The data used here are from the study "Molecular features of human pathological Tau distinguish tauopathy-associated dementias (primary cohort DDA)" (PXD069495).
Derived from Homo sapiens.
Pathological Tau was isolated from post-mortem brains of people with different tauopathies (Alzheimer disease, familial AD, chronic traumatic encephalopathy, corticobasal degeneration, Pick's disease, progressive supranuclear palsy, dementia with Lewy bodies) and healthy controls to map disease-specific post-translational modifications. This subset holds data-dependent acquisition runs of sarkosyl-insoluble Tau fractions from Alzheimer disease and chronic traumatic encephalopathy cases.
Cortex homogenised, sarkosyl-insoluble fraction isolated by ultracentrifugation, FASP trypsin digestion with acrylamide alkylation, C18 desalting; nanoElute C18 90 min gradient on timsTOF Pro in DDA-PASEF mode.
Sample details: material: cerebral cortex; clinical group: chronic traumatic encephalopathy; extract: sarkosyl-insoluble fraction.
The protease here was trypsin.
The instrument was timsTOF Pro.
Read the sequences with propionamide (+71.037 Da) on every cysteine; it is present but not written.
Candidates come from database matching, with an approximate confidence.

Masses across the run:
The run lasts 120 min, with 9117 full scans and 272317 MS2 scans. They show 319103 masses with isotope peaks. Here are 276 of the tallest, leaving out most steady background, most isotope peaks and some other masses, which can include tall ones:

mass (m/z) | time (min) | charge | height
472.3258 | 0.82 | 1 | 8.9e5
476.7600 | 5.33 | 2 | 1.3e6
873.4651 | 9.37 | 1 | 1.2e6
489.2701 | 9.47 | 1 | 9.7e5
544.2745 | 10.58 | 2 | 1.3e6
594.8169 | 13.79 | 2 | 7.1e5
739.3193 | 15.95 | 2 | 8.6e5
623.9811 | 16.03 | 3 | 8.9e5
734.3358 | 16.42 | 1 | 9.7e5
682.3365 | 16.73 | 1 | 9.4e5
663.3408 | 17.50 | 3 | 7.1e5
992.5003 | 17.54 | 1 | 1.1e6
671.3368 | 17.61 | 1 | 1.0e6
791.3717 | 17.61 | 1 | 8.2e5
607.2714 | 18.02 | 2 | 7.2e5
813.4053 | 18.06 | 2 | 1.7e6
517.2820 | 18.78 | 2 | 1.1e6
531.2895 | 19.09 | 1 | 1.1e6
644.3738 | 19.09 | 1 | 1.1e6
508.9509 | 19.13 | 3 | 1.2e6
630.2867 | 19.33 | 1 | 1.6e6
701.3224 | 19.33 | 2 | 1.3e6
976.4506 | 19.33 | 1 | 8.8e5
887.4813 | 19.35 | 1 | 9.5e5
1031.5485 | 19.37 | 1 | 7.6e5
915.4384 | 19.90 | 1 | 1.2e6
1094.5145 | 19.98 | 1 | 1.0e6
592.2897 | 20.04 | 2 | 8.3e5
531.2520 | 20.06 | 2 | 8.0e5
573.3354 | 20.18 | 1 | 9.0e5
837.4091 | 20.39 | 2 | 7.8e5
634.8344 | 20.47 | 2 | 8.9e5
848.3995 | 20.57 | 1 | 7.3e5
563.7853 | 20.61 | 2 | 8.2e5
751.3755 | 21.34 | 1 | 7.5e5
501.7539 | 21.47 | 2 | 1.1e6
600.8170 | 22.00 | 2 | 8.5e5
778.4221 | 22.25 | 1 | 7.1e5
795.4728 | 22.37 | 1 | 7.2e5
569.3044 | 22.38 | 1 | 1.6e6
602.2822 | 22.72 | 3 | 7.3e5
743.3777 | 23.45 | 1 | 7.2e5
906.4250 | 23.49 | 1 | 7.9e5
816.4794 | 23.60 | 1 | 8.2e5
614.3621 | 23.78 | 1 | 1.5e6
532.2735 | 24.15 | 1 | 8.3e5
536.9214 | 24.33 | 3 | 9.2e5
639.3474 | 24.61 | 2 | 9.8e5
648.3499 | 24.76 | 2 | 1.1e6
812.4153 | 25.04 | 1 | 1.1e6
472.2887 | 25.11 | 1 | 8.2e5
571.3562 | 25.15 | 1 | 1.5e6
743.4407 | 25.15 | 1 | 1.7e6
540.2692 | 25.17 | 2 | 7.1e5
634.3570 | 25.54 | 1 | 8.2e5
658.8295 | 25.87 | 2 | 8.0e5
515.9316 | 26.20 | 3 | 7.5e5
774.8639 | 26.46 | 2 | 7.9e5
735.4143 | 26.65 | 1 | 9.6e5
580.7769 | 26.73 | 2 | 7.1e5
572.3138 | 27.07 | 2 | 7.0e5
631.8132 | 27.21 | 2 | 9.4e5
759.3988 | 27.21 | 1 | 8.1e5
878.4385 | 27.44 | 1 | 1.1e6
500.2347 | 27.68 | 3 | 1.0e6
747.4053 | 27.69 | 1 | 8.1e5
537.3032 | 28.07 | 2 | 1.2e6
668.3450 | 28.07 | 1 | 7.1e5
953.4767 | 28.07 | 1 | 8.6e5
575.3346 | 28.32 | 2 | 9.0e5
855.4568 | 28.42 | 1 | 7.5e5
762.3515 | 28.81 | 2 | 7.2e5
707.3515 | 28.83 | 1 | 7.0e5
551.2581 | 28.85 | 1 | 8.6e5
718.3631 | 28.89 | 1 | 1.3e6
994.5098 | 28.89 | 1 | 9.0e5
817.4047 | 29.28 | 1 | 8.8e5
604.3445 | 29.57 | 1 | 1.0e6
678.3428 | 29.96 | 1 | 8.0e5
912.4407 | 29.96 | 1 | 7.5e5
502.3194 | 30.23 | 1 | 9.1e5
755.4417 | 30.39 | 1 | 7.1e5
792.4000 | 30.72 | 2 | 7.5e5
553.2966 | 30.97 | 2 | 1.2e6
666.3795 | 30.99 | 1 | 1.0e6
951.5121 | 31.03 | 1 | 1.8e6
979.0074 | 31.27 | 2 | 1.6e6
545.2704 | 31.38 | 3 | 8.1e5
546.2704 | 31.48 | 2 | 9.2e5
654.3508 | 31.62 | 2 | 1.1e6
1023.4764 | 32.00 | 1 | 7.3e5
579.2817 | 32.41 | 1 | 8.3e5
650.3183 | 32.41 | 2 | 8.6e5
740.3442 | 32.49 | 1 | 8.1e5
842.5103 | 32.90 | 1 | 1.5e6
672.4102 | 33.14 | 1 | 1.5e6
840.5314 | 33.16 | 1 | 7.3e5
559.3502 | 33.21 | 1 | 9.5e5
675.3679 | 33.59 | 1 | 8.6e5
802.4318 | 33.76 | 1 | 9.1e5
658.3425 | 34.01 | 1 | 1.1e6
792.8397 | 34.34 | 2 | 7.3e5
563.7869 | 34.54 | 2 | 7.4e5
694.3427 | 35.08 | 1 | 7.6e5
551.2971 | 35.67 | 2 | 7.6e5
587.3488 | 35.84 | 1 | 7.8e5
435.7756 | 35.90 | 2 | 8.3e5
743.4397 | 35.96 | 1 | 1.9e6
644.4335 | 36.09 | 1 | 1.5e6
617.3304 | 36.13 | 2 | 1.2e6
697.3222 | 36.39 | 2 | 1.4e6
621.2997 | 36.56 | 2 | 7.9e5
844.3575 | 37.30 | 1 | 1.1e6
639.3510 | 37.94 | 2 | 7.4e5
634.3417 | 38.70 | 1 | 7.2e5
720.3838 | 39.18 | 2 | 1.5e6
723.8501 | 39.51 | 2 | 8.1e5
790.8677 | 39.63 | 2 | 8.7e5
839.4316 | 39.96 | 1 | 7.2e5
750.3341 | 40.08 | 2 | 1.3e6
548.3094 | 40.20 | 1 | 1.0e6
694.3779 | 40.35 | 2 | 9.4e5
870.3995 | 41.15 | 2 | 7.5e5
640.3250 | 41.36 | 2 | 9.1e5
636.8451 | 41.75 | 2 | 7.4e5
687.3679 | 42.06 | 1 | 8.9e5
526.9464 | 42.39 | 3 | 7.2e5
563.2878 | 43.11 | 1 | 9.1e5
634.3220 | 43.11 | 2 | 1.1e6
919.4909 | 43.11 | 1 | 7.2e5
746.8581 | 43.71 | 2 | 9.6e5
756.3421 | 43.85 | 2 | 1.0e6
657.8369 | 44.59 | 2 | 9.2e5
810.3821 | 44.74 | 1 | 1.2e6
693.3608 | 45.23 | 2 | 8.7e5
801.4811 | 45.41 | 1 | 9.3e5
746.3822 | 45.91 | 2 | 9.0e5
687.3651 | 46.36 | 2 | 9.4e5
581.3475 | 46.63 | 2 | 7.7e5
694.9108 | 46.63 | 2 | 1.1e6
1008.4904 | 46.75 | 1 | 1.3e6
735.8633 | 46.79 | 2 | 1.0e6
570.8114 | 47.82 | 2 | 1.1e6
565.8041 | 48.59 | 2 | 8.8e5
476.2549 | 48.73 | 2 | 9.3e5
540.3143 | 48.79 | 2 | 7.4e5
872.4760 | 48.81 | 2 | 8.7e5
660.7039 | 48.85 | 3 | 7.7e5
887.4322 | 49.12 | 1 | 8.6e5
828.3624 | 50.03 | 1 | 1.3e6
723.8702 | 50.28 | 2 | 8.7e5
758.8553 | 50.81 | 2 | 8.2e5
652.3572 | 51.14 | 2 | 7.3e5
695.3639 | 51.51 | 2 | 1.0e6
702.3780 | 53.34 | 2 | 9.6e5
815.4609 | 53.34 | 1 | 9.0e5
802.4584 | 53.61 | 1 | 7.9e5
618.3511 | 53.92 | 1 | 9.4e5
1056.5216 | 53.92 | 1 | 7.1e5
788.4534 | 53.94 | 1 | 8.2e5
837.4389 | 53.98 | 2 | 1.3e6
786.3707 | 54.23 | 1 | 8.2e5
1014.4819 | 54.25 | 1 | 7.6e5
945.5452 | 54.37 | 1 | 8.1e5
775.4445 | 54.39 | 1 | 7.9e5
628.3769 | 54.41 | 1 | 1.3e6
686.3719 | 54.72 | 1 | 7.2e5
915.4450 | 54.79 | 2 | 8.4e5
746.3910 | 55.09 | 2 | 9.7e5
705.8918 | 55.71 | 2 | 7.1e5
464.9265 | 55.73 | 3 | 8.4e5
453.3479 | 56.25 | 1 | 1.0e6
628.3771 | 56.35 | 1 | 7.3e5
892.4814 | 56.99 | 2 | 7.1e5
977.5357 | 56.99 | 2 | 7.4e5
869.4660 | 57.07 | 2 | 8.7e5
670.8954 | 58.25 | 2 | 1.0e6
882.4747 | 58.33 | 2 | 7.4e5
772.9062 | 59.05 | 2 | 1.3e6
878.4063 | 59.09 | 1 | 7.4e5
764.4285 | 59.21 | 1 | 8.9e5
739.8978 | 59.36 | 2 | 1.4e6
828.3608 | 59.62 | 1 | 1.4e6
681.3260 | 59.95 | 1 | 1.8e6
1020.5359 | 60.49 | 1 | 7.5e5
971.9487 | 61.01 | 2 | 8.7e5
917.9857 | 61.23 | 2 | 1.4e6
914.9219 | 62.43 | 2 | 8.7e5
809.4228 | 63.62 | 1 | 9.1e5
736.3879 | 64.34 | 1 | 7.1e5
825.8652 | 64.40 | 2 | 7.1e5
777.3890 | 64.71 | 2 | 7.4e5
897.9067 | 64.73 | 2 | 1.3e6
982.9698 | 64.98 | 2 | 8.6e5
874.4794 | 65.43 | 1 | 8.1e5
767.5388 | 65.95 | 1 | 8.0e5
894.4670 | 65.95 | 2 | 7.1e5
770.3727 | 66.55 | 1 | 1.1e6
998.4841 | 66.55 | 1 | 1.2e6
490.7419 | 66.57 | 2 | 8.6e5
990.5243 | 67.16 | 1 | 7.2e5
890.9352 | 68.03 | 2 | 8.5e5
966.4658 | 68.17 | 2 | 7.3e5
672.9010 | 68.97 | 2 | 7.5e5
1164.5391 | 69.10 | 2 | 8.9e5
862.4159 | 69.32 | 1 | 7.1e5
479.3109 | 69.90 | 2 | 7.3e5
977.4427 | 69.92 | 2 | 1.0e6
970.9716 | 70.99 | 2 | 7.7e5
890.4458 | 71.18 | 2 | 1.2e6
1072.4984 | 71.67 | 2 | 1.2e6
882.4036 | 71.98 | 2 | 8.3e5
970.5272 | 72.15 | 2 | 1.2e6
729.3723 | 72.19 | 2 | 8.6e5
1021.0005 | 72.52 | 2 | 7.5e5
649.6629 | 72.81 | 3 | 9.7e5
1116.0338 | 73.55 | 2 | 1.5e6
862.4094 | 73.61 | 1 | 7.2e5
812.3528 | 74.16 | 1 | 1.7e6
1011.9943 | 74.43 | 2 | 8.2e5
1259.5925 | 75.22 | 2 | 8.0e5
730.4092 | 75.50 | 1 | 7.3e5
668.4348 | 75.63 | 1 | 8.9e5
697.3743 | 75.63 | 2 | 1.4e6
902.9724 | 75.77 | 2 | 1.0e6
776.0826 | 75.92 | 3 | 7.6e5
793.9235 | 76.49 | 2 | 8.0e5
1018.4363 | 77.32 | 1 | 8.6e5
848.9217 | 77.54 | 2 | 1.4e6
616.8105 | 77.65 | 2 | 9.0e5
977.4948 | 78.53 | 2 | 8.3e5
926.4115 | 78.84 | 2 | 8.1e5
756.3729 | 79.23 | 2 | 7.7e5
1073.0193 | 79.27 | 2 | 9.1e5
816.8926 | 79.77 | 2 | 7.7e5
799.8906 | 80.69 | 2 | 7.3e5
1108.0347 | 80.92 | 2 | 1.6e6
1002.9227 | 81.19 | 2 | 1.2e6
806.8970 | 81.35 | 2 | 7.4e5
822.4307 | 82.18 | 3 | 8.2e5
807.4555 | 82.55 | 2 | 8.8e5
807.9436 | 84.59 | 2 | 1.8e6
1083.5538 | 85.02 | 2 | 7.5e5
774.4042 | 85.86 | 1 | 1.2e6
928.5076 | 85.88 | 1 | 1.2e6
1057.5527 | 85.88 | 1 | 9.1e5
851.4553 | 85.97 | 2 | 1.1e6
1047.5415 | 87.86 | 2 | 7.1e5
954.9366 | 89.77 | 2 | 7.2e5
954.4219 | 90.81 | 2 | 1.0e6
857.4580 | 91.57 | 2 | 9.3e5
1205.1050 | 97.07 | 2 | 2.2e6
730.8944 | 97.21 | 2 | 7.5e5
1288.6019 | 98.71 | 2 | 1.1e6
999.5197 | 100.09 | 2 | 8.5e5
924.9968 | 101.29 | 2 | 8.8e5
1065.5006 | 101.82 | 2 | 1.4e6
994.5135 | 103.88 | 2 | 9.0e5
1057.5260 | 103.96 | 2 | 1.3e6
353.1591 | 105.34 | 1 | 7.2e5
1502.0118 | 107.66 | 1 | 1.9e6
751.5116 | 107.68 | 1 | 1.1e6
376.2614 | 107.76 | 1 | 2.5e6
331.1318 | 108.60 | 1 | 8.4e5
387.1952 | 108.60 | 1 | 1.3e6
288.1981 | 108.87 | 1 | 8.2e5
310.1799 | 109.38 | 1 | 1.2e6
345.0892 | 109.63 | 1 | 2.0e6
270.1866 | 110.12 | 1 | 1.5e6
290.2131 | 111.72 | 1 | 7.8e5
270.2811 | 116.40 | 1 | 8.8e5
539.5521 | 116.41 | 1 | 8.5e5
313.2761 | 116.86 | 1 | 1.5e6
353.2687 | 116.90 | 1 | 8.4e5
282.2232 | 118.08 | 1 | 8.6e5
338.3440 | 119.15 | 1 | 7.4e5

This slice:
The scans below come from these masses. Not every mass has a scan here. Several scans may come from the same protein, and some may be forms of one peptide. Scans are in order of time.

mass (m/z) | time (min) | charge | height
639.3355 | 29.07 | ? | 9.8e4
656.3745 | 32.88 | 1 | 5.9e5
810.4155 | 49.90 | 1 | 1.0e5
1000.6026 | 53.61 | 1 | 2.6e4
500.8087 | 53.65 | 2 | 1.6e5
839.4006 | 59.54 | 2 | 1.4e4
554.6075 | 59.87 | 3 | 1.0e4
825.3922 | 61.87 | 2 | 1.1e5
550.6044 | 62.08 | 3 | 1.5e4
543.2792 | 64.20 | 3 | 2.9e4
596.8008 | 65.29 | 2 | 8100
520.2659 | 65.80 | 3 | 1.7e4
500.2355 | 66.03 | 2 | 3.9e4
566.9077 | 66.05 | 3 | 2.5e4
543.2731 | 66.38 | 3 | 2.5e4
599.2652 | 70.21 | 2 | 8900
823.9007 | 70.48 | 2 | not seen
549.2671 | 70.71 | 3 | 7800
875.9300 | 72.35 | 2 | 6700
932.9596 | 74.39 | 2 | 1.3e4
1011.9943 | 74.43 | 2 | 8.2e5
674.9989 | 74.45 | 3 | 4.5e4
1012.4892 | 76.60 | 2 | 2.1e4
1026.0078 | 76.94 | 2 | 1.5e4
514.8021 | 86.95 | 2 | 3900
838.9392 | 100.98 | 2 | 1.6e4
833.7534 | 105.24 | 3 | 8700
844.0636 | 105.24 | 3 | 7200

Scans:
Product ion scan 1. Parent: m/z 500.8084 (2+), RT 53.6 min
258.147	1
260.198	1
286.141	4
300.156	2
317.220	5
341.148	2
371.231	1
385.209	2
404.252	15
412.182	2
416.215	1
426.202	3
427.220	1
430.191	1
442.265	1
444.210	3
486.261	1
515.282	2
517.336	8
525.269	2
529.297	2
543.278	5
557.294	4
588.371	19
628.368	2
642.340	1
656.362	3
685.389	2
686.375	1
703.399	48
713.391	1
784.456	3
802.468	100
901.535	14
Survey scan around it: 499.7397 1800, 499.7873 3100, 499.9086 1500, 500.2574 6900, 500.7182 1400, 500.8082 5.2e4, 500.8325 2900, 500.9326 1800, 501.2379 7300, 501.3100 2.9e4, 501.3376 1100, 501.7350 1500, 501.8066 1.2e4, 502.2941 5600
Annotated peaks:
  802.468 y8+
  703.399 y7+
  588.371 y6+
  404.252 y4+
  901.535 y9+
  517.336 y5+
  317.220 y3+
  286.141 internal VDA
  784.456 y8-H2O+
  685.389 y7-H2O+
  300.156 internal DAL
  385.209 internal VVDA
  686.375 y7-NH3+
  442.265 y9-H2O++
  371.231 internal LSGL
  260.198 y2+
  258.147 internal LSG
Top candidate: VVVDALSGLK
Confidence: 99%

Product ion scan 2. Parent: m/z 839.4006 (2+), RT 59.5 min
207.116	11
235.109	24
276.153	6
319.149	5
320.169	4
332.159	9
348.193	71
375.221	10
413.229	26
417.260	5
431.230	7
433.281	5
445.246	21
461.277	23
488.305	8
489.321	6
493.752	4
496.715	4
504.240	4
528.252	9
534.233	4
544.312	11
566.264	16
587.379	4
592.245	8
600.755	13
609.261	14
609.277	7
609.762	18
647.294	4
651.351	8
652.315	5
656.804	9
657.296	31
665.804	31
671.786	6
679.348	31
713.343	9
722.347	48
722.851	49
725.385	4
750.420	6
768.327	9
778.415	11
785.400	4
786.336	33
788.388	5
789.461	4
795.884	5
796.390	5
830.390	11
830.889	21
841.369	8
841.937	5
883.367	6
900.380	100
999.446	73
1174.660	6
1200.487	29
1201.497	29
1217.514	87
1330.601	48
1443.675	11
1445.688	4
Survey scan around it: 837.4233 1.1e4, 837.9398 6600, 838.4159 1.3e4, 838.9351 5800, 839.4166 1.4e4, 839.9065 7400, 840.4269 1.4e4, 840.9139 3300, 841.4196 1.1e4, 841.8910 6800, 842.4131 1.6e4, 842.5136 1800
Annotated peaks:
  900.380 y7+
  1217.514 y9+
  999.446 y8+
  348.193 b3+
  722.851 y11++ 13C
  1330.601 y10+
  722.347 y11++
  786.336 y6+
  665.804 y10++
  657.296 y5+
  679.348 b5+
  1201.497 y9-NH3+ 13C
  1200.487 y9-NH3+
  413.229 y3+
  235.109 b2+
  461.277 b4+
  445.246 internal LIW[Dioxidation]
  830.889 parent-NH3++
  609.762 y9++ 13C
  609.261 y9++
  600.755 y9-NH3++
  778.415 b6+
  207.116 a2+
  830.390 parent-H2O++
  1443.675 y11+
  544.312 internal LIW[Dioxidation]V
  656.804 y10-H2O++
  332.159 internal IW[Dioxidation]
  713.343 y11-H2O++
  768.327 y6-H2O+
  528.252 y4+
  651.351 a5+
  431.230 internal IW[Dioxidation]V
  883.367 y7-NH3+
  750.420 a6+
  796.390 y12++ 13C
  433.281 a4+
  795.884 y12++
Top candidate: SFLIW[Dioxidation]VNEEDHTR
Confidence: 90%

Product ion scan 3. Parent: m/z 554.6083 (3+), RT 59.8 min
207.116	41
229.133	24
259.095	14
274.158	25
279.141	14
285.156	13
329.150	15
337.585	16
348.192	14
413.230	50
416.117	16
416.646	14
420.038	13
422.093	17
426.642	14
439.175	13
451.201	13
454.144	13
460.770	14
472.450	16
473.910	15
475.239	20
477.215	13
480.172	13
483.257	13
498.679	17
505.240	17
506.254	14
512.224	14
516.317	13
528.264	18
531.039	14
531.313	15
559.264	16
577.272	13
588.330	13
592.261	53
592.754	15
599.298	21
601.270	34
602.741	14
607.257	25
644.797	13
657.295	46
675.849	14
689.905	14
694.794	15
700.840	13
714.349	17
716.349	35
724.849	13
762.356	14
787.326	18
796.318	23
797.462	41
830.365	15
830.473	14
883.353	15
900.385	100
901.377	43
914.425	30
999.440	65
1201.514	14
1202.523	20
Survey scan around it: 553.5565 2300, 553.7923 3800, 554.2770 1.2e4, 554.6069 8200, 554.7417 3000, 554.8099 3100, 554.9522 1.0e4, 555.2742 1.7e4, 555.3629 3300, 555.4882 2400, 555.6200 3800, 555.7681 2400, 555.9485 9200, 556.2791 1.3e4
Compared with scan 2, this peptide measures about 15.98 Da lighter. Recurring here: scan 2's b3+, y3+, y5+, y7+ and y8+. Shifted by that mass, divided by the ion's charge: scan 2's y9+ to 1201.514, y9++ to 601.270, y11++ to 714.349.
Annotated peaks:
  900.385 y7+
  999.440 y8+
  592.261 y9-H2O++
  413.230 y3+
  657.295 y5+
  207.116 y3++
  601.270 y9++
  1202.523 y9+ 13C
  714.349 y11++
  329.150 y5++
  883.353 y7-NH3+
  592.754 y9-NH3++
  1201.514 y9+
  348.192 b3+
Top candidate: SFLIW[Oxidation]VNEEDHTR
Confidence: 90%

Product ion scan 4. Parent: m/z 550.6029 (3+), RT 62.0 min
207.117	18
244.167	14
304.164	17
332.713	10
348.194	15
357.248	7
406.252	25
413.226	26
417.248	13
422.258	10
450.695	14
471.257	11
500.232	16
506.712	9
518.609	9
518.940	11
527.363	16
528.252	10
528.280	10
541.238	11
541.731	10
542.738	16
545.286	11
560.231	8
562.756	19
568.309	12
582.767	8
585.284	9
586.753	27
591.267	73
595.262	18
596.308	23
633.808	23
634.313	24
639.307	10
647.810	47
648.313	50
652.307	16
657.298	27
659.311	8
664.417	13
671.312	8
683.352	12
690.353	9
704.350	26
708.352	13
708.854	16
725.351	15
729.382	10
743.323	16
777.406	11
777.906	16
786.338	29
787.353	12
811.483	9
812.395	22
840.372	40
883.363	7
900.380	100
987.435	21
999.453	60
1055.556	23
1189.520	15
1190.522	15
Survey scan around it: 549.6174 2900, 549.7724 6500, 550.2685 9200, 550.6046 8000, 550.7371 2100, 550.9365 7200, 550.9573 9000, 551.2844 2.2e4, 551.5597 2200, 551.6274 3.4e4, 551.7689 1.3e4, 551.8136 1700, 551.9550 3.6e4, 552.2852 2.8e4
Against scan 3, the neutral mass is about 12.02 Da lighter. Recurring here: scan 3's b3+, y3+, y3++, y5+, y7+ and y8+. Moved by the same mass, divided by the ion's charge: that scan's y9+ to 1189.520, y9++ to 595.262, y11++ to 708.352.
Annotated peaks:
  900.380 y7+
  999.453 y8+
  786.338 y6+
  657.298 y5+
  586.753 y9-NH3++
  413.226 y3+
  595.262 y9++
  207.117 y3++
  500.232 y8++
  708.854 y11++ 13C
  1190.522 y9+ 13C
  1189.520 y9+
  348.194 b3+
  450.695 y7++
  708.352 y11++
  417.248 internal LIW[Trp->Kynurenin]
  528.252 y4+
  883.363 y7-NH3+
Top candidate: SFLIW[Trp->Kynurenin]VNEEDHTR
Confidence: 90%

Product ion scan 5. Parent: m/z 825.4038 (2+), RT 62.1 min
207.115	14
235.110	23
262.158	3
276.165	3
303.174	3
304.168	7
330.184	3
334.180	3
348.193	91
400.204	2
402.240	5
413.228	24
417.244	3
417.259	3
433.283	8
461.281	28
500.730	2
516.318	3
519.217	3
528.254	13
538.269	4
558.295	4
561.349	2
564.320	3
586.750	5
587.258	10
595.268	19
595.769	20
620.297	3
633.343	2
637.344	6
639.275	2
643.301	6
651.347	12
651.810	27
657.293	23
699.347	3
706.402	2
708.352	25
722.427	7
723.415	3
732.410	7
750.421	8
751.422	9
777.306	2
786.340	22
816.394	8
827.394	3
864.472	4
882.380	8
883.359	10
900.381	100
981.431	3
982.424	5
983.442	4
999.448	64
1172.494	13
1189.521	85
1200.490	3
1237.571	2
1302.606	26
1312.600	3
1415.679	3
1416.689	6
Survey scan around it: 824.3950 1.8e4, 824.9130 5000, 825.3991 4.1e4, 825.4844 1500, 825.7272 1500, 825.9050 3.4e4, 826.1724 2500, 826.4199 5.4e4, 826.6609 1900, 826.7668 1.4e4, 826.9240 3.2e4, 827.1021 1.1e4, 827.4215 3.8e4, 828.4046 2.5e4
The same neutral mass as scan 4, at another charge and at about the same time. The peaks in common include scan 4's y4+, y5+, y6+, y7+, y8+, y9+, y9++ and y11++.
Annotated peaks:
  900.381 y7+
  348.193 b3+
  1189.521 y9+
  999.448 y8+
  461.281 b4+
  651.810 y10++
  1302.606 y10+
  708.352 y11++
  413.228 y3+
  657.293 y5+
  235.110 b2+
  786.340 y6+
  595.769 y9++ 13C
  595.268 y9++
  207.115 a2+
  1172.494 y9-NH3+
  528.254 y4+
  651.347 b5+
  883.359 y7-NH3+
  816.394 parent-H2O++
  750.421 b6+
  882.380 y7-H2O+
  433.283 a4+
  304.168 internal IW[Trp->Kynurenin]
  732.410 b6-H2O+
  722.427 a6+
  643.301 y10-NH3++
  586.750 y9-NH3++
  982.424 y8-NH3+
  864.472 b7+
  516.318 internal LIW[Trp->Kynurenin]V
  330.184 b3-H2O+
  276.165 y2+
  1415.679 y11+
  699.347 y11-H2O++
  564.320 internal FLIW[Trp->Kynurenin]
  981.431 y8-H2O+
  639.275 y5-H2O+
  633.343 b5-H2O+
  1237.571 b10+
Top candidate: SFLIW[Trp->Kynurenin]VNEEDHTR
Confidence: 90%

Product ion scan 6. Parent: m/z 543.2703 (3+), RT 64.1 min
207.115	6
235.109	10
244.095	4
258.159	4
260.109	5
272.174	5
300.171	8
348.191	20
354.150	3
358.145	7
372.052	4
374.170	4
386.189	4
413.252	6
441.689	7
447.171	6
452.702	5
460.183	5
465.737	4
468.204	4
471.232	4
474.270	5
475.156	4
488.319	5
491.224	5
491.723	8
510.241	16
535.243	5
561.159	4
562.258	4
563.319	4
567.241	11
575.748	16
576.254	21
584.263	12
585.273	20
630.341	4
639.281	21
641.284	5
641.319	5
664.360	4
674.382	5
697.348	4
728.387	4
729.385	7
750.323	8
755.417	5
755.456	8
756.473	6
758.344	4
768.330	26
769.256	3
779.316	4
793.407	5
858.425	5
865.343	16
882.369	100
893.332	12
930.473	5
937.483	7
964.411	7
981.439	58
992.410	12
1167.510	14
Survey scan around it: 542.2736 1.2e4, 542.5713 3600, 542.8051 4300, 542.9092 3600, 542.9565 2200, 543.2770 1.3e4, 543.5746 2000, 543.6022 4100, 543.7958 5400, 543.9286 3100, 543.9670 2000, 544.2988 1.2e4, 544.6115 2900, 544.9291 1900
Annotated peaks:
  882.369 y7+
  981.439 y8+
  768.330 y6+
  576.254 y9-NH3++ 13C
  639.281 y5+
  348.191 b3+
  865.343 y7-NH3+
  575.748 y9-NH3++
  510.241 y4+
  1167.510 y9+
  584.263 y9++
  235.109 b2+
  750.323 y6-H2O+
  300.171 internal IW
  964.411 y8-NH3+
  441.689 y7++
  207.115 a2+
  413.252 internal LIW
  491.224 y8++
  272.174 internal IW-CO
  244.095 internal NE
  697.348 y11++
  258.159 y2+
Top candidate: SFLIWVNEEDHT[Dehydrated]R
Confidence: 50%
Other contenders: SFLIWVNEED[Dehydrated]HTR (confidence 40%)

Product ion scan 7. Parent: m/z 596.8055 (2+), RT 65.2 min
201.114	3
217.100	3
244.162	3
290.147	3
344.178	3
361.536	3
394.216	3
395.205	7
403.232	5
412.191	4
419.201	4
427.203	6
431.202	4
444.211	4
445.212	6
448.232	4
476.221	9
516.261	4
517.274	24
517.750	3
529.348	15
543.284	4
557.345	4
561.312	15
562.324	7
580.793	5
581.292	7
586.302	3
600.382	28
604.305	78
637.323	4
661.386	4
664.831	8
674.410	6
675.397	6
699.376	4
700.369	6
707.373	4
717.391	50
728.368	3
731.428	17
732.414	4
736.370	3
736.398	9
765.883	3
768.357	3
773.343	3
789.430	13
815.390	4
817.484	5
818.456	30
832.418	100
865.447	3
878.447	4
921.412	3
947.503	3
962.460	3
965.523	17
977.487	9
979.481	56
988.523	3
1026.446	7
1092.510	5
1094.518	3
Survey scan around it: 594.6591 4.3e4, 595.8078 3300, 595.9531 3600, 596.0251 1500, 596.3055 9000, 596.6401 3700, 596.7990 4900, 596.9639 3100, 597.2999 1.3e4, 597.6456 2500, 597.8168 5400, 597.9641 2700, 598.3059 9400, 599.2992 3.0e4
Annotated peaks:
  832.418 y7+
  604.305 y5+
  979.481 y8+
  717.391 y6+
  517.274 y4+
  476.221 b5+
  700.369 y6-NH3+
  403.232 y3+
  699.376 y6-H2O+
  815.390 y7-NH3+
  290.147 y2+
  586.302 y5-H2O+
  773.343 b8-NH3+
  962.460 y8-NH3+
Top candidate: GGVFDISNLDR
Confidence: 99%

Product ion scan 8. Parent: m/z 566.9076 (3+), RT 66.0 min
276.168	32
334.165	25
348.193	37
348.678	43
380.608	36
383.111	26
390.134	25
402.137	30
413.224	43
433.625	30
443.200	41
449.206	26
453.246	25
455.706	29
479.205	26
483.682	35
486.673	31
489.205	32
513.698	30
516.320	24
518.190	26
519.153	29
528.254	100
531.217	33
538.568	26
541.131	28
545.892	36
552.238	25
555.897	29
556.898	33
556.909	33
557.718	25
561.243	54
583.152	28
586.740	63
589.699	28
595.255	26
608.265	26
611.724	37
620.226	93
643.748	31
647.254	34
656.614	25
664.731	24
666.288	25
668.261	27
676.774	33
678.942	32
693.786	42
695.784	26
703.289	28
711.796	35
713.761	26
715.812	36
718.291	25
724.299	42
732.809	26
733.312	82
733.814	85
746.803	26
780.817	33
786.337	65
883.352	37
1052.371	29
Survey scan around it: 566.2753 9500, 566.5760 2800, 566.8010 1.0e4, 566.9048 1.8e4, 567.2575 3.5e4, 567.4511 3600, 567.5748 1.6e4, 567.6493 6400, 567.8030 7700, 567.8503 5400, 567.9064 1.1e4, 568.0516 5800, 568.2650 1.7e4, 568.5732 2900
Against scan 2, the neutral mass is about 20.91 Da heavier. The peaks in common include scan 2's b3+, y3+ and y4+. Shifted by that mass, divided by the ion's charge: scan 2's y11++ to 732.809.
Annotated peaks:
  528.254 y4+
  413.224 y3+
  724.299 y11-NH3++
  348.193 b3+
  276.168 y2+
  1052.371 y8+
  732.809 y11++
Top candidate: SFLIWVNEEDHTR + an iron(III) ion in place of three protons (+52.911 Da) (site open)
Confidence: 90%

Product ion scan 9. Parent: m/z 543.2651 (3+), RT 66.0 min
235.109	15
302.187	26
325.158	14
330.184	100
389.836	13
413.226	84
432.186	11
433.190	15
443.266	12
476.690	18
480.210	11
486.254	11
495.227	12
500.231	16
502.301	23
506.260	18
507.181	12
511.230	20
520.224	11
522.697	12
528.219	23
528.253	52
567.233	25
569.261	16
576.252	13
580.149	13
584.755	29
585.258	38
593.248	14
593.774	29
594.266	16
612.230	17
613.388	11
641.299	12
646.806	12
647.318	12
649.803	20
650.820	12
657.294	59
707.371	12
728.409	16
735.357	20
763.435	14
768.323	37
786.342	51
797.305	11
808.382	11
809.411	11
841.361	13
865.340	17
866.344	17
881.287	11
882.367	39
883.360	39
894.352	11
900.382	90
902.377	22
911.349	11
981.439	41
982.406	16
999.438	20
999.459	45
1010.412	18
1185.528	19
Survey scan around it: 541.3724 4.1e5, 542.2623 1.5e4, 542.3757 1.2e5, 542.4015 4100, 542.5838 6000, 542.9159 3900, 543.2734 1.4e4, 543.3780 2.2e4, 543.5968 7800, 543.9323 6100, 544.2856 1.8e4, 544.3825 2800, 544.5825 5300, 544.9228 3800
Compared with scan 4, this peptide measures about 22.01 Da lighter. Recurring here: scan 4's y3+, y4+, y5+, y6+, y7+, y8+ and y8++.
Annotated peaks:
  330.184 b3+
  900.382 y7+
  413.226 y3+
  657.294 y5+
  528.253 y4+
  786.342 y6+
  999.459 y8+
  981.439 y8-H2O+
  883.360 y7-NH3+
  882.367 y7-H2O+
  585.258 y9-NH3++ 13C
  768.323 y6-H2O+
  584.755 y9-NH3++
  302.187 a3+
  649.803 y10++
  511.230 y4-NH3+
  1185.528 y9+
  982.406 y8-NH3+
  728.409 b6+
  500.231 y8++
  443.266 b4+
  641.299 y10-NH3++
Top candidate: S[Dehydrated]FLIWVNEEDHTR
Confidence: 65%

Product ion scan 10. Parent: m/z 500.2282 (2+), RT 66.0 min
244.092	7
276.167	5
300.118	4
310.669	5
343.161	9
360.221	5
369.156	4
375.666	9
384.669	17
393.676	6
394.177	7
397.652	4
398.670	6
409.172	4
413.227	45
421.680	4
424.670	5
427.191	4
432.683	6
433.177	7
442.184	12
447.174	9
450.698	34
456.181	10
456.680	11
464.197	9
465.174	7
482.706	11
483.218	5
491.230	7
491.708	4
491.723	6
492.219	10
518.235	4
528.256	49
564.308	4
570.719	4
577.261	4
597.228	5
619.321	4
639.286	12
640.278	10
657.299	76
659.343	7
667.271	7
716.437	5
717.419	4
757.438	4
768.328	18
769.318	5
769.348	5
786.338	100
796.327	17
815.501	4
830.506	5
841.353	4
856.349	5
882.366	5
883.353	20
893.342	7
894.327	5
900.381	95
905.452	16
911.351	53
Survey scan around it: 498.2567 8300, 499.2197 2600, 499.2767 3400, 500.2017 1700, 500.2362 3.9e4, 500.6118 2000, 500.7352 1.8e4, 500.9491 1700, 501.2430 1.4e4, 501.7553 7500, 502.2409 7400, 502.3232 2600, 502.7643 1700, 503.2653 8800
Against scan 4, the neutral mass is about 650.35 Da lighter. Recurring here: scan 4's y3+, y4+, y5+, y6+, y7+ and y7++.
Annotated peaks:
  786.338 y6+
  900.381 y7+
  657.299 y5+
  528.256 y4+
  413.227 y3+
  450.698 y7++
  883.353 y7-NH3+
  768.328 y6-H2O+
  384.669 y6-H2O++
  442.184 y7-NH3++
  639.286 y5-H2O+
  640.278 y5-NH3+
  343.161 b3+
  244.092 internal NE
  491.230 parent-H2O++
  393.676 y6++
  769.318 y6-NH3+
  276.167 y2+
  882.366 y7-H2O+
  491.708 parent-NH3++
Top candidate: VNEEDHTR
Confidence: 99%

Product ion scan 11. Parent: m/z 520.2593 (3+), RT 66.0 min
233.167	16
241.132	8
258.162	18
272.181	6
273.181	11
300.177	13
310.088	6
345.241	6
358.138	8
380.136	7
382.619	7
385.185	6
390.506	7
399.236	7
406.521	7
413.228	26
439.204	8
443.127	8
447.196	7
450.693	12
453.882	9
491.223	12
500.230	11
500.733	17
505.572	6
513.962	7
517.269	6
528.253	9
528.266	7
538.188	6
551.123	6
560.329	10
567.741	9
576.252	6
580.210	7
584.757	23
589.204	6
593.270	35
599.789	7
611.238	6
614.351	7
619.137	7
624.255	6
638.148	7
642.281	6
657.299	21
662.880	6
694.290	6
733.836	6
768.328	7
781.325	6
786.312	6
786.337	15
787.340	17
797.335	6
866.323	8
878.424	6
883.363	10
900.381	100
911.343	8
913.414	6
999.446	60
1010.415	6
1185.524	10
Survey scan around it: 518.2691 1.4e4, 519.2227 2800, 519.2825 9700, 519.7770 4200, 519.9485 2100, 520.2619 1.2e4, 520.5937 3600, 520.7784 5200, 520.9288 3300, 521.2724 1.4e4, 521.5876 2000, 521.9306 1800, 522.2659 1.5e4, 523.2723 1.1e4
Relative to scan 10, the neutral mass is about 559.31 Da heavier. The peaks in common include that scan's y3+, y4+, y5+, y6+, y7+ and y7++.
Annotated peaks:
  900.381 y7+
  999.446 y8+
  593.270 y9++
  413.228 y3+
  584.757 y9-NH3++
  657.299 y5+
  233.167 a2+
  786.337 y6+
  450.693 y7++
  491.223 y8-H2O++
  500.230 y8++
  883.363 y7-NH3+
  560.329 b4+
  1185.524 y9+
  528.253 y4+
  768.328 y6-H2O+
  399.236 internal IWV
Top candidate: FLIWVNEEDHTR
Confidence: 99%

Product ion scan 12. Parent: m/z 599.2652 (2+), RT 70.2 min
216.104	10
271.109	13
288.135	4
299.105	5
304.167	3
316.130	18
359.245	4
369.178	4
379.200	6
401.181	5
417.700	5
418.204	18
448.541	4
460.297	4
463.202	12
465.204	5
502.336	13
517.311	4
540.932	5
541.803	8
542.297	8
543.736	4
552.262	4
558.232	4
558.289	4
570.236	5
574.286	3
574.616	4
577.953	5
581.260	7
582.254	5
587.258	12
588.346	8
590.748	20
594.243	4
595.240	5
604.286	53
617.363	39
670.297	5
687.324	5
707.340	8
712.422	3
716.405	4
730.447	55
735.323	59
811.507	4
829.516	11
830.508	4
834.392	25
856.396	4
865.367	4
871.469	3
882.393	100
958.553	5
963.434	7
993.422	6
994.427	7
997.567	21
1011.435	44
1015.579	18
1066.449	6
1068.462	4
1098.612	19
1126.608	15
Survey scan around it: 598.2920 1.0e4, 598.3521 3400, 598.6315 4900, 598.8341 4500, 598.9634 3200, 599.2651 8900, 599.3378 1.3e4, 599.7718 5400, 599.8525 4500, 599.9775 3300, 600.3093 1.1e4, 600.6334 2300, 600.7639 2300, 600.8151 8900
Annotated peaks:
  882.393 y6+
  735.323 y5+
  604.286 y4+
  1011.435 y7+
  590.748 parent-NH3++
  316.130 b2+
  418.204 y3+
  587.258 y4-NH3+
  463.202 b3+
  994.427 y7-NH3+
  993.422 y7-H2O+
  401.181 y3-NH3+
  288.135 a2+
  865.367 y6-NH3+
  594.243 b4+
  304.167 y2+
Top candidate: WEFMWNER
Confidence: 99%

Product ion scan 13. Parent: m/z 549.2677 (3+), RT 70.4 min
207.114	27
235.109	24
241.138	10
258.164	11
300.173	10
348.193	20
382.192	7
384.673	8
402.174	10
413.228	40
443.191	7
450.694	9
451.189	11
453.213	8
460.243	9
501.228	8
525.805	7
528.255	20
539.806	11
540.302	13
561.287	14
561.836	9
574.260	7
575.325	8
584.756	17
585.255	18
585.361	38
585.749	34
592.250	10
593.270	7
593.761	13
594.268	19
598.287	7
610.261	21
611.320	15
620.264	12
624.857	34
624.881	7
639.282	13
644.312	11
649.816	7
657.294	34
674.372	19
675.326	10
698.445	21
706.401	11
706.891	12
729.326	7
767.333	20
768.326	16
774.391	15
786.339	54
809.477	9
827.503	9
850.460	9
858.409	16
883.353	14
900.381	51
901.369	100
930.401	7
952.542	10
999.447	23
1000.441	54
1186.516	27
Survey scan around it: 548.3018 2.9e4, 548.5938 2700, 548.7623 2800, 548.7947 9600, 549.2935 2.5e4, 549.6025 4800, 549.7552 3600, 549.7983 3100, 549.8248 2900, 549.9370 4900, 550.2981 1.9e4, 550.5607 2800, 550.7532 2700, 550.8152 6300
Compared with scan 4, the neutral mass is about 4.01 Da lighter. The peaks in common include scan 4's y3+, y3++, y4+, y5+, y6+, y7+, y7++ and y8+. Moved by the same mass, divided by the ion's charge: that scan's y9++ to 593.270.
Annotated peaks:
  786.339 y6+
  900.381 y7+
  413.228 y3+
  657.294 y5+
  207.114 y3++
  235.109 b2+
  999.447 y8+
  528.255 y4+
  348.193 b3+
  585.255 y9-NH3++ 13C
  584.756 y9-NH3++
  768.326 y6-H2O+
  883.353 y7-NH3+
  639.282 y5-H2O+
  450.694 y7++
  384.673 y6-H2O++
  593.270 y9++
  649.816 y10++
Top candidate: SFLIWVNEEDHTR
Confidence: 99%

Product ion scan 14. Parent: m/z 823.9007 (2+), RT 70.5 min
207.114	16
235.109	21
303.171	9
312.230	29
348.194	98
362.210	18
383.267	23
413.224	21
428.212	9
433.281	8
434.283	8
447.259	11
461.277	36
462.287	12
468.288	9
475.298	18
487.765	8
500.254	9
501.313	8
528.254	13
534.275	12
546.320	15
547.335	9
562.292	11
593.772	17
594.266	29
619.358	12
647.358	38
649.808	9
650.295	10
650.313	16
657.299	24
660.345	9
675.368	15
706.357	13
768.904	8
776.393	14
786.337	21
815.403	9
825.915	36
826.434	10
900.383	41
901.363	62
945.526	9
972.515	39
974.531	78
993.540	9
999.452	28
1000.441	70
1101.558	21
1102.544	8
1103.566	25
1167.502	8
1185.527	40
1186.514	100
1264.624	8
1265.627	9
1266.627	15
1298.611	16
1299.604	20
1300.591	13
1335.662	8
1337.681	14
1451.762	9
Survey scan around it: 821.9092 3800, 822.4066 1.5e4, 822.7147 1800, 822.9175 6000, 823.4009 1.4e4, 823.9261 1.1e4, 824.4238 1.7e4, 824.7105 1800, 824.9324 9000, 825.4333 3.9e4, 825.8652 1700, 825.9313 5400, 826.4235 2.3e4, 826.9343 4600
Annotated peaks:
  348.194 b3+
  900.383 y7+
  1185.527 y9+
  647.358 b5+
  461.277 b4+
  999.452 y8+
  657.299 y5+
  235.109 b2+
  413.224 y3+
  786.337 y6+
  1299.604 y10+ 13C
  650.313 y10++ 13C
  207.114 a2+
  1298.611 y10+
  528.254 y4+
  706.357 y11++
  619.358 a5+
  649.808 y10++
  433.281 a4+
  1167.502 y9-H2O+
Top candidate: SFLIWVNEEDHTR selected as M+1
Confidence: 80%
Other contenders: SFLIWVN[Deamidated]EEDHTR (confidence 10%)

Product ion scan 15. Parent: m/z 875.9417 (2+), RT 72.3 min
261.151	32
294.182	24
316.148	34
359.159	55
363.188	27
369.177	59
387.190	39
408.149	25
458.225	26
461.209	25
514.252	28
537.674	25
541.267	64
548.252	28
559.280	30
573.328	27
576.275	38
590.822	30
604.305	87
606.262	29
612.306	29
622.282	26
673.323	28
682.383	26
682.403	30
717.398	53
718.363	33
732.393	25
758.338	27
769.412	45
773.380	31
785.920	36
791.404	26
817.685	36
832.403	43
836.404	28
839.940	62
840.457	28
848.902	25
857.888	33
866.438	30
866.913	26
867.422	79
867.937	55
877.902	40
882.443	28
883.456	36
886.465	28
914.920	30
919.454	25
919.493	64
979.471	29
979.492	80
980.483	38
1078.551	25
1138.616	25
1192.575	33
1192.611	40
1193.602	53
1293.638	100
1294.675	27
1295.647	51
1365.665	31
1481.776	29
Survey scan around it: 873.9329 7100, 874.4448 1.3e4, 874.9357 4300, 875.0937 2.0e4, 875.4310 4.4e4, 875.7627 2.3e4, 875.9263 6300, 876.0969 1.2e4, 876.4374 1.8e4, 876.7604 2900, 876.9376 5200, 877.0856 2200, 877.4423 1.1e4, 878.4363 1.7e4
Compared with scan 7, this peptide measures about 558.27 Da heavier. The peaks in common include scan 7's y5+, y6+, y7+ and y8+.
Annotated peaks:
  1293.638 y12+
  604.305 y5+
  979.492 y8+
  867.422 parent-NH3++
  541.267 b6-H2O+
  369.177 b4-H2O+
  359.159 internal DTAA
  717.398 y6+
  832.403 y7+
  1192.611 y11+
  387.190 b4+
  316.148 b3+
  718.363 y14++
  559.280 b6+
  673.323 b8+
  458.225 b5+
  866.913 parent-H2O++
  919.454 b10+
  1078.551 y9+
Top candidate: VDTAATGGVFDISNLDR
Confidence: 99%

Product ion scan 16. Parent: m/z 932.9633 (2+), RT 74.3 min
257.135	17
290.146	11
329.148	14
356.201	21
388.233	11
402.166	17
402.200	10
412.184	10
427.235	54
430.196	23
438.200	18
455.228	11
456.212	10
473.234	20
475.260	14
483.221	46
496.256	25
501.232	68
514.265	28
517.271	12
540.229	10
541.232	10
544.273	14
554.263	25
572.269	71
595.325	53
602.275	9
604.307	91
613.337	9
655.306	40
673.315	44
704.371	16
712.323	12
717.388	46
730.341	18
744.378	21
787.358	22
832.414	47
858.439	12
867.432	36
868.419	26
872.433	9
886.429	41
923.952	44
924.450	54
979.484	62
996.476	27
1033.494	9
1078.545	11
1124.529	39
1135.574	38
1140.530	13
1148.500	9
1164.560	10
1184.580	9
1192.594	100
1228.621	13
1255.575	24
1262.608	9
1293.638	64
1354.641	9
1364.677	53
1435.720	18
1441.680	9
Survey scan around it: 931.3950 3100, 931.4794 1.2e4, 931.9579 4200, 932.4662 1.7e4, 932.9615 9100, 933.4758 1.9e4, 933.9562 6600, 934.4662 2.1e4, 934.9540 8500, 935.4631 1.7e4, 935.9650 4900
Against scan 15, this peptide measures about 114.04 Da heavier. Shared peaks include that scan's y5+, y6+, y7+, y8+, y9+, y11+ and y12+. Shifted by that mass: scan 15's b3+ to 430.196 (b5+ here), b4+ to 501.232 (b6+ here), b5+ to 572.269 (b7+ here), b6+ to 673.315 (b8+ here), b8+ to 787.358 (b10+ here).
Annotated peaks:
  1192.594 y11+
  604.307 y5+
  572.269 b7+
  501.232 b6+
  1293.638 y12+
  979.484 y8+
  924.450 parent-NH3++
  1364.677 y13+
  832.414 y7+
  717.388 y6+
  483.221 b6-H2O+
  673.315 b8+
  923.952 parent-H2O++
  886.429 b11+
  655.306 b8-H2O+
  1135.574 y10+
  867.432 y17-NH3++
  868.419 b11-H2O+
  554.263 b7-H2O+
  430.196 b5+
  787.358 b10+
  473.234 a6+
  1435.720 y14+
  730.341 b9+
  329.148 b4+
  544.273 a7+
  712.323 b9-H2O+
  517.271 y4+
  290.146 y2+
  1078.545 y9+
  412.184 b5-H2O+
  402.200 a5+
  1033.494 b12+
Top candidate: GGVDTAATGGVFDISNLDR
Confidence: 99%

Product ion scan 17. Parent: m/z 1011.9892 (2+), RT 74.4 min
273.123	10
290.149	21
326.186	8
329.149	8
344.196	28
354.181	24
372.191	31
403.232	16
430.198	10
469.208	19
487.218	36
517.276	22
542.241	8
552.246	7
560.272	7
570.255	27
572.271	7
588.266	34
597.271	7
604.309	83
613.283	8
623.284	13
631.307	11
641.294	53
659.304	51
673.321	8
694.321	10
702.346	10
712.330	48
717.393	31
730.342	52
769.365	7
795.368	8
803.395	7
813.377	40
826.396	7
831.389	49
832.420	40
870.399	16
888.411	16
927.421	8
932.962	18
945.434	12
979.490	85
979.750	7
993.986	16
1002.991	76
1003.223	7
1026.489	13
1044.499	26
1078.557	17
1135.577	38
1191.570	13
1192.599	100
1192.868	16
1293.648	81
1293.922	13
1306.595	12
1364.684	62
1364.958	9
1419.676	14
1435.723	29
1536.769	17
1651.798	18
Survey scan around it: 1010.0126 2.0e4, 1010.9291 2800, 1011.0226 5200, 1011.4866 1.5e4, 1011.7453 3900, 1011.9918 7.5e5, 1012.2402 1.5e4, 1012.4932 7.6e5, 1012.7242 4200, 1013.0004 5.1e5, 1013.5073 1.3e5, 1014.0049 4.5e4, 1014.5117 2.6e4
Against scan 16, this peptide measures about 158.05 Da heavier. Shared peaks include that scan's y7+, y8+, y9+, y10+, y11+, y12+, y13+ and y14+. Moved by the same mass: that scan's b9+ to 888.411 (b11+ here), b11+ to 1044.499 (b13+ here), b12+ to 1191.570 (b14+ here).
Annotated peaks:
  1192.599 y11+
  979.490 y8+
  604.309 y5+
  1293.648 y12+
  1002.991 parent-H2O++
  1364.684 y13+
  641.294 b8-H2O+
  730.342 b9+
  659.304 b8+
  831.389 b10+
  712.330 b9-H2O+
  832.420 y7+
  813.377 b10-H2O+
  1135.577 y10+
  487.218 b6+
  588.266 b7+
  372.191 b5+
  717.393 y6+
  1435.723 y14+
  344.196 a5+
  570.255 b7-H2O+
  1044.499 b13+
  354.181 b5-H2O+
  517.276 y4+
  290.149 y2+
  469.208 b6-H2O+
  1651.798 y16+
  932.962 y19++
  1536.769 y15+
  1078.557 y9+
  870.399 b11-H2O+
  403.232 y3+
  888.411 b11+
  1419.676 b16+
  1026.489 b13-H2O+
  1191.570 b14+
  1306.595 b15+
  945.434 b12+
  631.307 a8+
  702.346 a9+
  430.198 internal DISN
  273.123 b4+
  329.149 internal GGVD
  927.421 b12-H2O+
  803.395 a10+
  560.272 a7+
  826.396 y16++
Top candidate: GTGGVDTAATGGVFDISNLDR
Confidence: 99%

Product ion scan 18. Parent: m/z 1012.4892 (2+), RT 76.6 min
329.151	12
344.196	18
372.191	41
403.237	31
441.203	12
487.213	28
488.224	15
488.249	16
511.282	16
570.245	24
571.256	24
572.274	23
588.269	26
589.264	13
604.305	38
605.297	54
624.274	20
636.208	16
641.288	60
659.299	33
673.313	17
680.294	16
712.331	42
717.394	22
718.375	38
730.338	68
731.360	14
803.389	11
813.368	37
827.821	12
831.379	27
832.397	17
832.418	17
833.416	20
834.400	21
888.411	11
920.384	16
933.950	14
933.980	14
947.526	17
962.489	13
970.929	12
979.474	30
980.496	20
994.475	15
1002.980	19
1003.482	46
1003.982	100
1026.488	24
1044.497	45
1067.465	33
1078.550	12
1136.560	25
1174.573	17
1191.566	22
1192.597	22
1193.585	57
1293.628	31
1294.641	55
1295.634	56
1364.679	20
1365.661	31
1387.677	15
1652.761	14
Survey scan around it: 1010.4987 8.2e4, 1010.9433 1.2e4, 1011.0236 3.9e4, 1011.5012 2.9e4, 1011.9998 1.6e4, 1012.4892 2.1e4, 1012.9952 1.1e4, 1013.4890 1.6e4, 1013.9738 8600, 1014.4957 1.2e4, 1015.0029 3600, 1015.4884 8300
Compared with scan 17, the neutral mass is about 1.00 Da heavier. The peaks in common include that scan's b7+, b8+, b9+, b10+, b11+, b13+, b14+ and y3+. Moved by the same mass: that scan's y5+ to 605.297, y7+ to 833.416, y10+ to 1136.560, y11+ to 1193.585, y12+ to 1294.641.
Annotated peaks:
  1003.982 parent-NH3++
  730.338 b9+
  641.288 b8-H2O+
  1193.585 y11+
  1295.634 y12+ 13C
  1294.641 y12+
  605.297 y5+
  1003.482 parent-H2O++
  1044.497 b13+
  712.331 b9-H2O+
  372.191 b5+
  718.375 y6+
  813.368 b10-H2O+
  659.299 b8+
  403.237 y3+
  1365.661 y13+
  487.213 b6+
  831.379 b10+
  588.269 b7+
  1136.560 y10+
  1026.488 b13-H2O+
  570.245 b7-H2O+
  1191.566 b14+
  833.416 y7+
  344.196 a5+
  1652.761 y16+
  888.411 b11+
  803.389 a10+
Top candidate: GTGGVDTAATGGVFDISN[Deamidated]LDR
Confidence: 80%
Other contenders: GTGGVDTAATGGVFDISNLDR selected as M+1 (confidence 10%)

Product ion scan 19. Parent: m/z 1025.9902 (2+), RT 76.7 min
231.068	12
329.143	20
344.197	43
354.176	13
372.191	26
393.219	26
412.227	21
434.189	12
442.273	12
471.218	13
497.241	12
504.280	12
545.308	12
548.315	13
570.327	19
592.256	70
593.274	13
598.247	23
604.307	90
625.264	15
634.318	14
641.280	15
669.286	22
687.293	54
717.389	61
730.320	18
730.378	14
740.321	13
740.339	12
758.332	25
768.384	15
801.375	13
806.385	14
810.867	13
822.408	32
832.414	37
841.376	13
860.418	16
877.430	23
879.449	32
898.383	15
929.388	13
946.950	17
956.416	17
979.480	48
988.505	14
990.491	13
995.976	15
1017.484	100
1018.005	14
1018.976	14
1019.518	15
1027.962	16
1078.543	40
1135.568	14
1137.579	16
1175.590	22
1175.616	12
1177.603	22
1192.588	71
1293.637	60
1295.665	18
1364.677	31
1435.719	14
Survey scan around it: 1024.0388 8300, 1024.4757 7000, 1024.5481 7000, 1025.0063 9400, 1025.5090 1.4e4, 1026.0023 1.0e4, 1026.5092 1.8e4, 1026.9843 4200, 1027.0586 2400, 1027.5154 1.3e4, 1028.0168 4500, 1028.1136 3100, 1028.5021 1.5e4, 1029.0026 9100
Relative to scan 17, this peptide measures about 28.00 Da heavier. Shared peaks include that scan's y7+, y8+, y9+, y10+, y11+, y12+, y13+ and y14+. Moved by the same mass, divided by the ion's charge: scan 17's b8+ to 687.293, b9+ to 758.332, y19++ to 946.950.
Annotated peaks:
  1017.484 parent-NH3++
  604.307 y5+
  1192.588 y11+
  717.389 y6+
  1293.637 y12+
  687.293 b8+
  979.480 y8+
  1078.543 y9+
  832.414 y7+
  1364.677 y13+
  372.191 b5+
  758.332 b9+
  598.247 b7-H2O+
  669.286 b8-H2O+
  329.143 internal GGVD
  946.950 y19++
  898.383 b11-H2O+
  1135.568 y10+
  1435.719 y14+
  354.176 b5-H2O+
  740.321 b9-H2O+
  841.376 b10-H2O+
Top candidate: GTGGVDT[Formyl]AATGGVFDISNLDR
Confidence: 85%

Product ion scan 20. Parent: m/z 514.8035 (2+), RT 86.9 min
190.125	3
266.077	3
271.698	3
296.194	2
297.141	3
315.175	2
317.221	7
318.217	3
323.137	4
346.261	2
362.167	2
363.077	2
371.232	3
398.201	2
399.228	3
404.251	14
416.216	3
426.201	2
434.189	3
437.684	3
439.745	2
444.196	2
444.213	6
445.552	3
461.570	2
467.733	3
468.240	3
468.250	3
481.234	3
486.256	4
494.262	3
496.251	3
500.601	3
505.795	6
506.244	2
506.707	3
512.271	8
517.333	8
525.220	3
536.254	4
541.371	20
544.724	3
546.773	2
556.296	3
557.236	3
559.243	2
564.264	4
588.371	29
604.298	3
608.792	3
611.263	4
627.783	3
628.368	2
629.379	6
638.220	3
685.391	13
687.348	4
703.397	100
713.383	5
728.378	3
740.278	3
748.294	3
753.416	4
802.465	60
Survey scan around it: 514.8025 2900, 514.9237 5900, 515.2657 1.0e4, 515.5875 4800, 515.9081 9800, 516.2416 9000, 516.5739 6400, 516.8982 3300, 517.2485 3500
Against scan 1, this peptide measures about 27.99 Da heavier. Shared peaks include scan 1's y3+, y4+, y5+, y6+, y7+ and y8+.
Annotated peaks:
  703.397 y7+
  802.465 y8+
  588.371 y6+
  404.251 y4+
  685.391 y7-H2O+
  512.271 b5+
  517.333 y5+
  317.221 y3+
  505.795 parent-H2O++
  371.232 internal LSGL
  494.262 b5-H2O+
Top candidate: [Formyl]-VVVDALSGLK
Confidence: 85%

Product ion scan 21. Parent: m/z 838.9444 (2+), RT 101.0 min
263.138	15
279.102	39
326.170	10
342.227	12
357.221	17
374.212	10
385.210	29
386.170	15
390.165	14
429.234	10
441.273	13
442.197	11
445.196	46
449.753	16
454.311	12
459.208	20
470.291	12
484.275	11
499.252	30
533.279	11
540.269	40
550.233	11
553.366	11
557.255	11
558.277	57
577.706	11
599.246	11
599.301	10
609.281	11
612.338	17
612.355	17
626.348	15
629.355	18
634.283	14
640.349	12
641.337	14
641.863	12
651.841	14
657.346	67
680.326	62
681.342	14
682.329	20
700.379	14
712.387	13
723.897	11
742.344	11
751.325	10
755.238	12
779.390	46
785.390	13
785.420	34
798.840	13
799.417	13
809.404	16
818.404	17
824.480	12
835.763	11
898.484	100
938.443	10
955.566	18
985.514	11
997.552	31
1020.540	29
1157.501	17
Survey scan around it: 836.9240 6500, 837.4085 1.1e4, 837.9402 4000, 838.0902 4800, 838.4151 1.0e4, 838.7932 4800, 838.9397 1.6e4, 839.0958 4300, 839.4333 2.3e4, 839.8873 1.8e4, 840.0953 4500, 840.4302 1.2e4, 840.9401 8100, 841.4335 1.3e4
Annotated peaks:
  898.484 b8+
  657.346 b6+
  680.326 y6+
  558.277 b5+
  445.196 b4+
  779.390 y7+
  540.269 b5-H2O+
  279.102 y2-NH3+
  997.552 b9+
  385.210 internal VIDG
  1020.540 y9+
  629.355 a6+
  386.170 internal DGVN
  785.390 b7+
  441.273 internal VELV
Top candidate: SEVELVQIVIDGVNY
Confidence: 45%
Other contenders: SEVELVQLVIDGVNY (confidence 45%)

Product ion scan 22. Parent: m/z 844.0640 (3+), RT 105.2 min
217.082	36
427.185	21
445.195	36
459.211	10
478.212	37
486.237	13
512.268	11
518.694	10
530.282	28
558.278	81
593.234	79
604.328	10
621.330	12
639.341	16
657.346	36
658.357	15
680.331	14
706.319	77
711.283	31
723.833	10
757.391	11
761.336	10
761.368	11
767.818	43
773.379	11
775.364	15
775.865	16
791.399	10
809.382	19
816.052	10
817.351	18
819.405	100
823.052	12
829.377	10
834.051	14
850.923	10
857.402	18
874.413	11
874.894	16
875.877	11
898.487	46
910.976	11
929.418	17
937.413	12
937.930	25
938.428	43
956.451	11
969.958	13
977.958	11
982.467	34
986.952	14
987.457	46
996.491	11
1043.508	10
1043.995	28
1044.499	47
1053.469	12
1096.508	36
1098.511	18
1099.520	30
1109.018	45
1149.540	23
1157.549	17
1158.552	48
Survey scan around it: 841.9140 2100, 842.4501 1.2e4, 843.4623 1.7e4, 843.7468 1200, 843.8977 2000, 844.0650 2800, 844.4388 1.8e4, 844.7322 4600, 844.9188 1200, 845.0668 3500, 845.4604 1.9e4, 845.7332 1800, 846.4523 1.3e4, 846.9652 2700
Annotated peaks:
  819.405 y6+
  558.278 b5+
  593.234 y4+
  706.319 y5+
  898.487 b8+
  478.212 y3+
  445.195 b4+
  1096.508 y8+
  217.082 b2+
  657.346 b6+
  982.467 y7+
  1099.520 y18-NH3++
  530.282 a5+
  427.185 b4-H2O+
  1157.549 y19++
  639.341 b6-H2O+
  986.952 y16++
  937.413 y15++
  977.958 y16-H2O++
  1043.508 y17++
Top candidate: SEVELVQLVIDGVNYLIDCER with an iron(III) ion in place of three protons (+52.911 Da); the site is not settled
Confidence: 90%

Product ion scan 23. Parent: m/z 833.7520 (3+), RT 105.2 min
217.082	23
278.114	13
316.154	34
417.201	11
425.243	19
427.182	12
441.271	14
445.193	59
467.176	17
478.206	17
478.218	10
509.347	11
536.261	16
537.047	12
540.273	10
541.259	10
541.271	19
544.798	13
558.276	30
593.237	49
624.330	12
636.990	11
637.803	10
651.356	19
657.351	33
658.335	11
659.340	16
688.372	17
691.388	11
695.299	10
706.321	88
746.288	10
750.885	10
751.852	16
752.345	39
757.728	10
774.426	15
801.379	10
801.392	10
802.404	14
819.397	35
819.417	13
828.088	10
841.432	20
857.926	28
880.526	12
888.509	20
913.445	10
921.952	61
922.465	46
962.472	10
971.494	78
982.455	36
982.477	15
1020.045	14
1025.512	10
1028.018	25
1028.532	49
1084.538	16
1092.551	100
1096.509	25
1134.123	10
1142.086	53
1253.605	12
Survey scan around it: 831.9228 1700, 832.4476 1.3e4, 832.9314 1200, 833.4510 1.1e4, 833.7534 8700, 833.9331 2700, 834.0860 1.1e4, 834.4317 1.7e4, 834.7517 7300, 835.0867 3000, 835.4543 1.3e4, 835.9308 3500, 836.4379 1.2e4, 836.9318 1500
Against scan 22, this peptide measures about 30.94 Da lighter. Recurring here: scan 22's b5+, b6+, y3+, y4+, y5+, y6+, y7+ and y8+. Shifted by that mass, divided by the ion's charge: that scan's y15++ to 921.952, y16++ to 971.494, y17++ to 1028.018, y19++ to 1142.086.
Annotated peaks:
  1092.551 y18++
  706.321 y5+
  971.494 y16++
  921.952 y15++
  445.193 b4+
  1142.086 y19++
  593.237 y4+
  819.397 y6+
  316.154 b3+
  657.351 b6+
  558.276 b5+
  857.926 y14++
  1028.018 y17++
  1096.509 y8+
  217.082 b2+
  478.206 y3+
  751.852 y12++
  982.477 y7+
  441.271 internal VELV
  278.114 internal NY
  427.182 b4-H2O+
  417.201 a4+
  801.392 y6-H2O+
  828.088 parent-NH3+++
  913.445 y15-NH3++
  695.299 y11++
  801.379 y13++
  540.273 b5-H2O+
  962.472 y16-H2O++
Top candidate: SEVELVQLVIDGVNYLIDCER plus a sodium ion in place of a proton (+21.982 Da), site not determined
Confidence: 90%

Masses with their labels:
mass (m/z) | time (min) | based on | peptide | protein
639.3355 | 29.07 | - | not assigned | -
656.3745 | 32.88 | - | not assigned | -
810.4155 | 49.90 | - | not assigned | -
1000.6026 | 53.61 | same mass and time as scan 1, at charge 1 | VVVDALSGLK | CKMT1A
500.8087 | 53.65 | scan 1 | VVVDALSGLK | CKMT1A
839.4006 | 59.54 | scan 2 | SFLIW[Dioxidation]VNEEDHTR | CKMT1A
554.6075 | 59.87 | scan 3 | SFLIW[Oxidation]VNEEDHTR | CKMT1A
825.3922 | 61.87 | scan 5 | SFLIW[Trp->Kynurenin]VNEEDHTR | CKMT1A
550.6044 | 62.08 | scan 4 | SFLIW[Trp->Kynurenin]VNEEDHTR | CKMT1A
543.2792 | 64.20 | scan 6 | SFLIWVNEEDHT[Dehydrated]R (site uncertain) | CKMT1A
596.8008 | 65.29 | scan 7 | GGVFDISNLDR | CKMT1A
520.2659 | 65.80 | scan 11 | FLIWVNEEDHTR | CKMT1A
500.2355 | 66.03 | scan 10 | VNEEDHTR | CKMT1A
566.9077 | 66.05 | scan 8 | SFLIWVNEEDHTR with an iron(III) ion in place of three protons (+52.911 Da); the site is not settled | CKMT1A
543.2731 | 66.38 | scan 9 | S[Dehydrated]FLIWVNEEDHTR (uncertain) | CKMT1A, if the peptide is right
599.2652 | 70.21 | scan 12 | WEFMWNER | CKMT1A (or a close relative)
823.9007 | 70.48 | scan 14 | SFLIWVNEEDHTR selected as M+1 (uncertain) | CKMT1A
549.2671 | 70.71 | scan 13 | SFLIWVNEEDHTR | CKMT1A
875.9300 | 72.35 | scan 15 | VDTAATGGVFDISNLDR | CKMT1A
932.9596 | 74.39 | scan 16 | GGVDTAATGGVFDISNLDR | CKMT1A
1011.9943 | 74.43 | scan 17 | GTGGVDTAATGGVFDISNLDR | CKMT1A
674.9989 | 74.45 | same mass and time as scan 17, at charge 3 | GTGGVDTAATGGVFDISNLDR | CKMT1A
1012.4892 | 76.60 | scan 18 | GTGGVDTAATGGVFDISN[Deamidated]LDR (uncertain) | CKMT1A
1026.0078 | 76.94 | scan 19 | GTGGVDT[Formyl]AATGGVFDISNLDR | CKMT1A
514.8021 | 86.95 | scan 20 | [Formyl]-VVVDALSGLK | CKMT1A
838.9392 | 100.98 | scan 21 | SEVELVQIVIDGVNY (I or L uncertain) | CKMT1A (or a close relative)
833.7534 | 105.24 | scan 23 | SEVELVQLVIDGVNYLIDCER + a sodium ion in place of a proton (+21.982 Da) (site open) | CKMT1A
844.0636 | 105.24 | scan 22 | SEVELVQLVIDGVNYLIDCER + an iron(III) ion in place of three protons (+52.911 Da) (site open) | CKMT1A

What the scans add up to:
- Scans 1, 2, 3, 4, 5, 6, 7, 8, 10, 11, 12, 13, 14, 15, 16, 17, 18, 19, 20, 21, 22 and 23: 11 peptides of Creatine kinase U-type, mitochondrial (CKMT1A, P12532). These scans cover residues 190-199, 257-269, 302-309, 354-374 and 378-398 of its 417 residues. 2 of the peptides could also come from a close relative. Scan 9 may belong here too.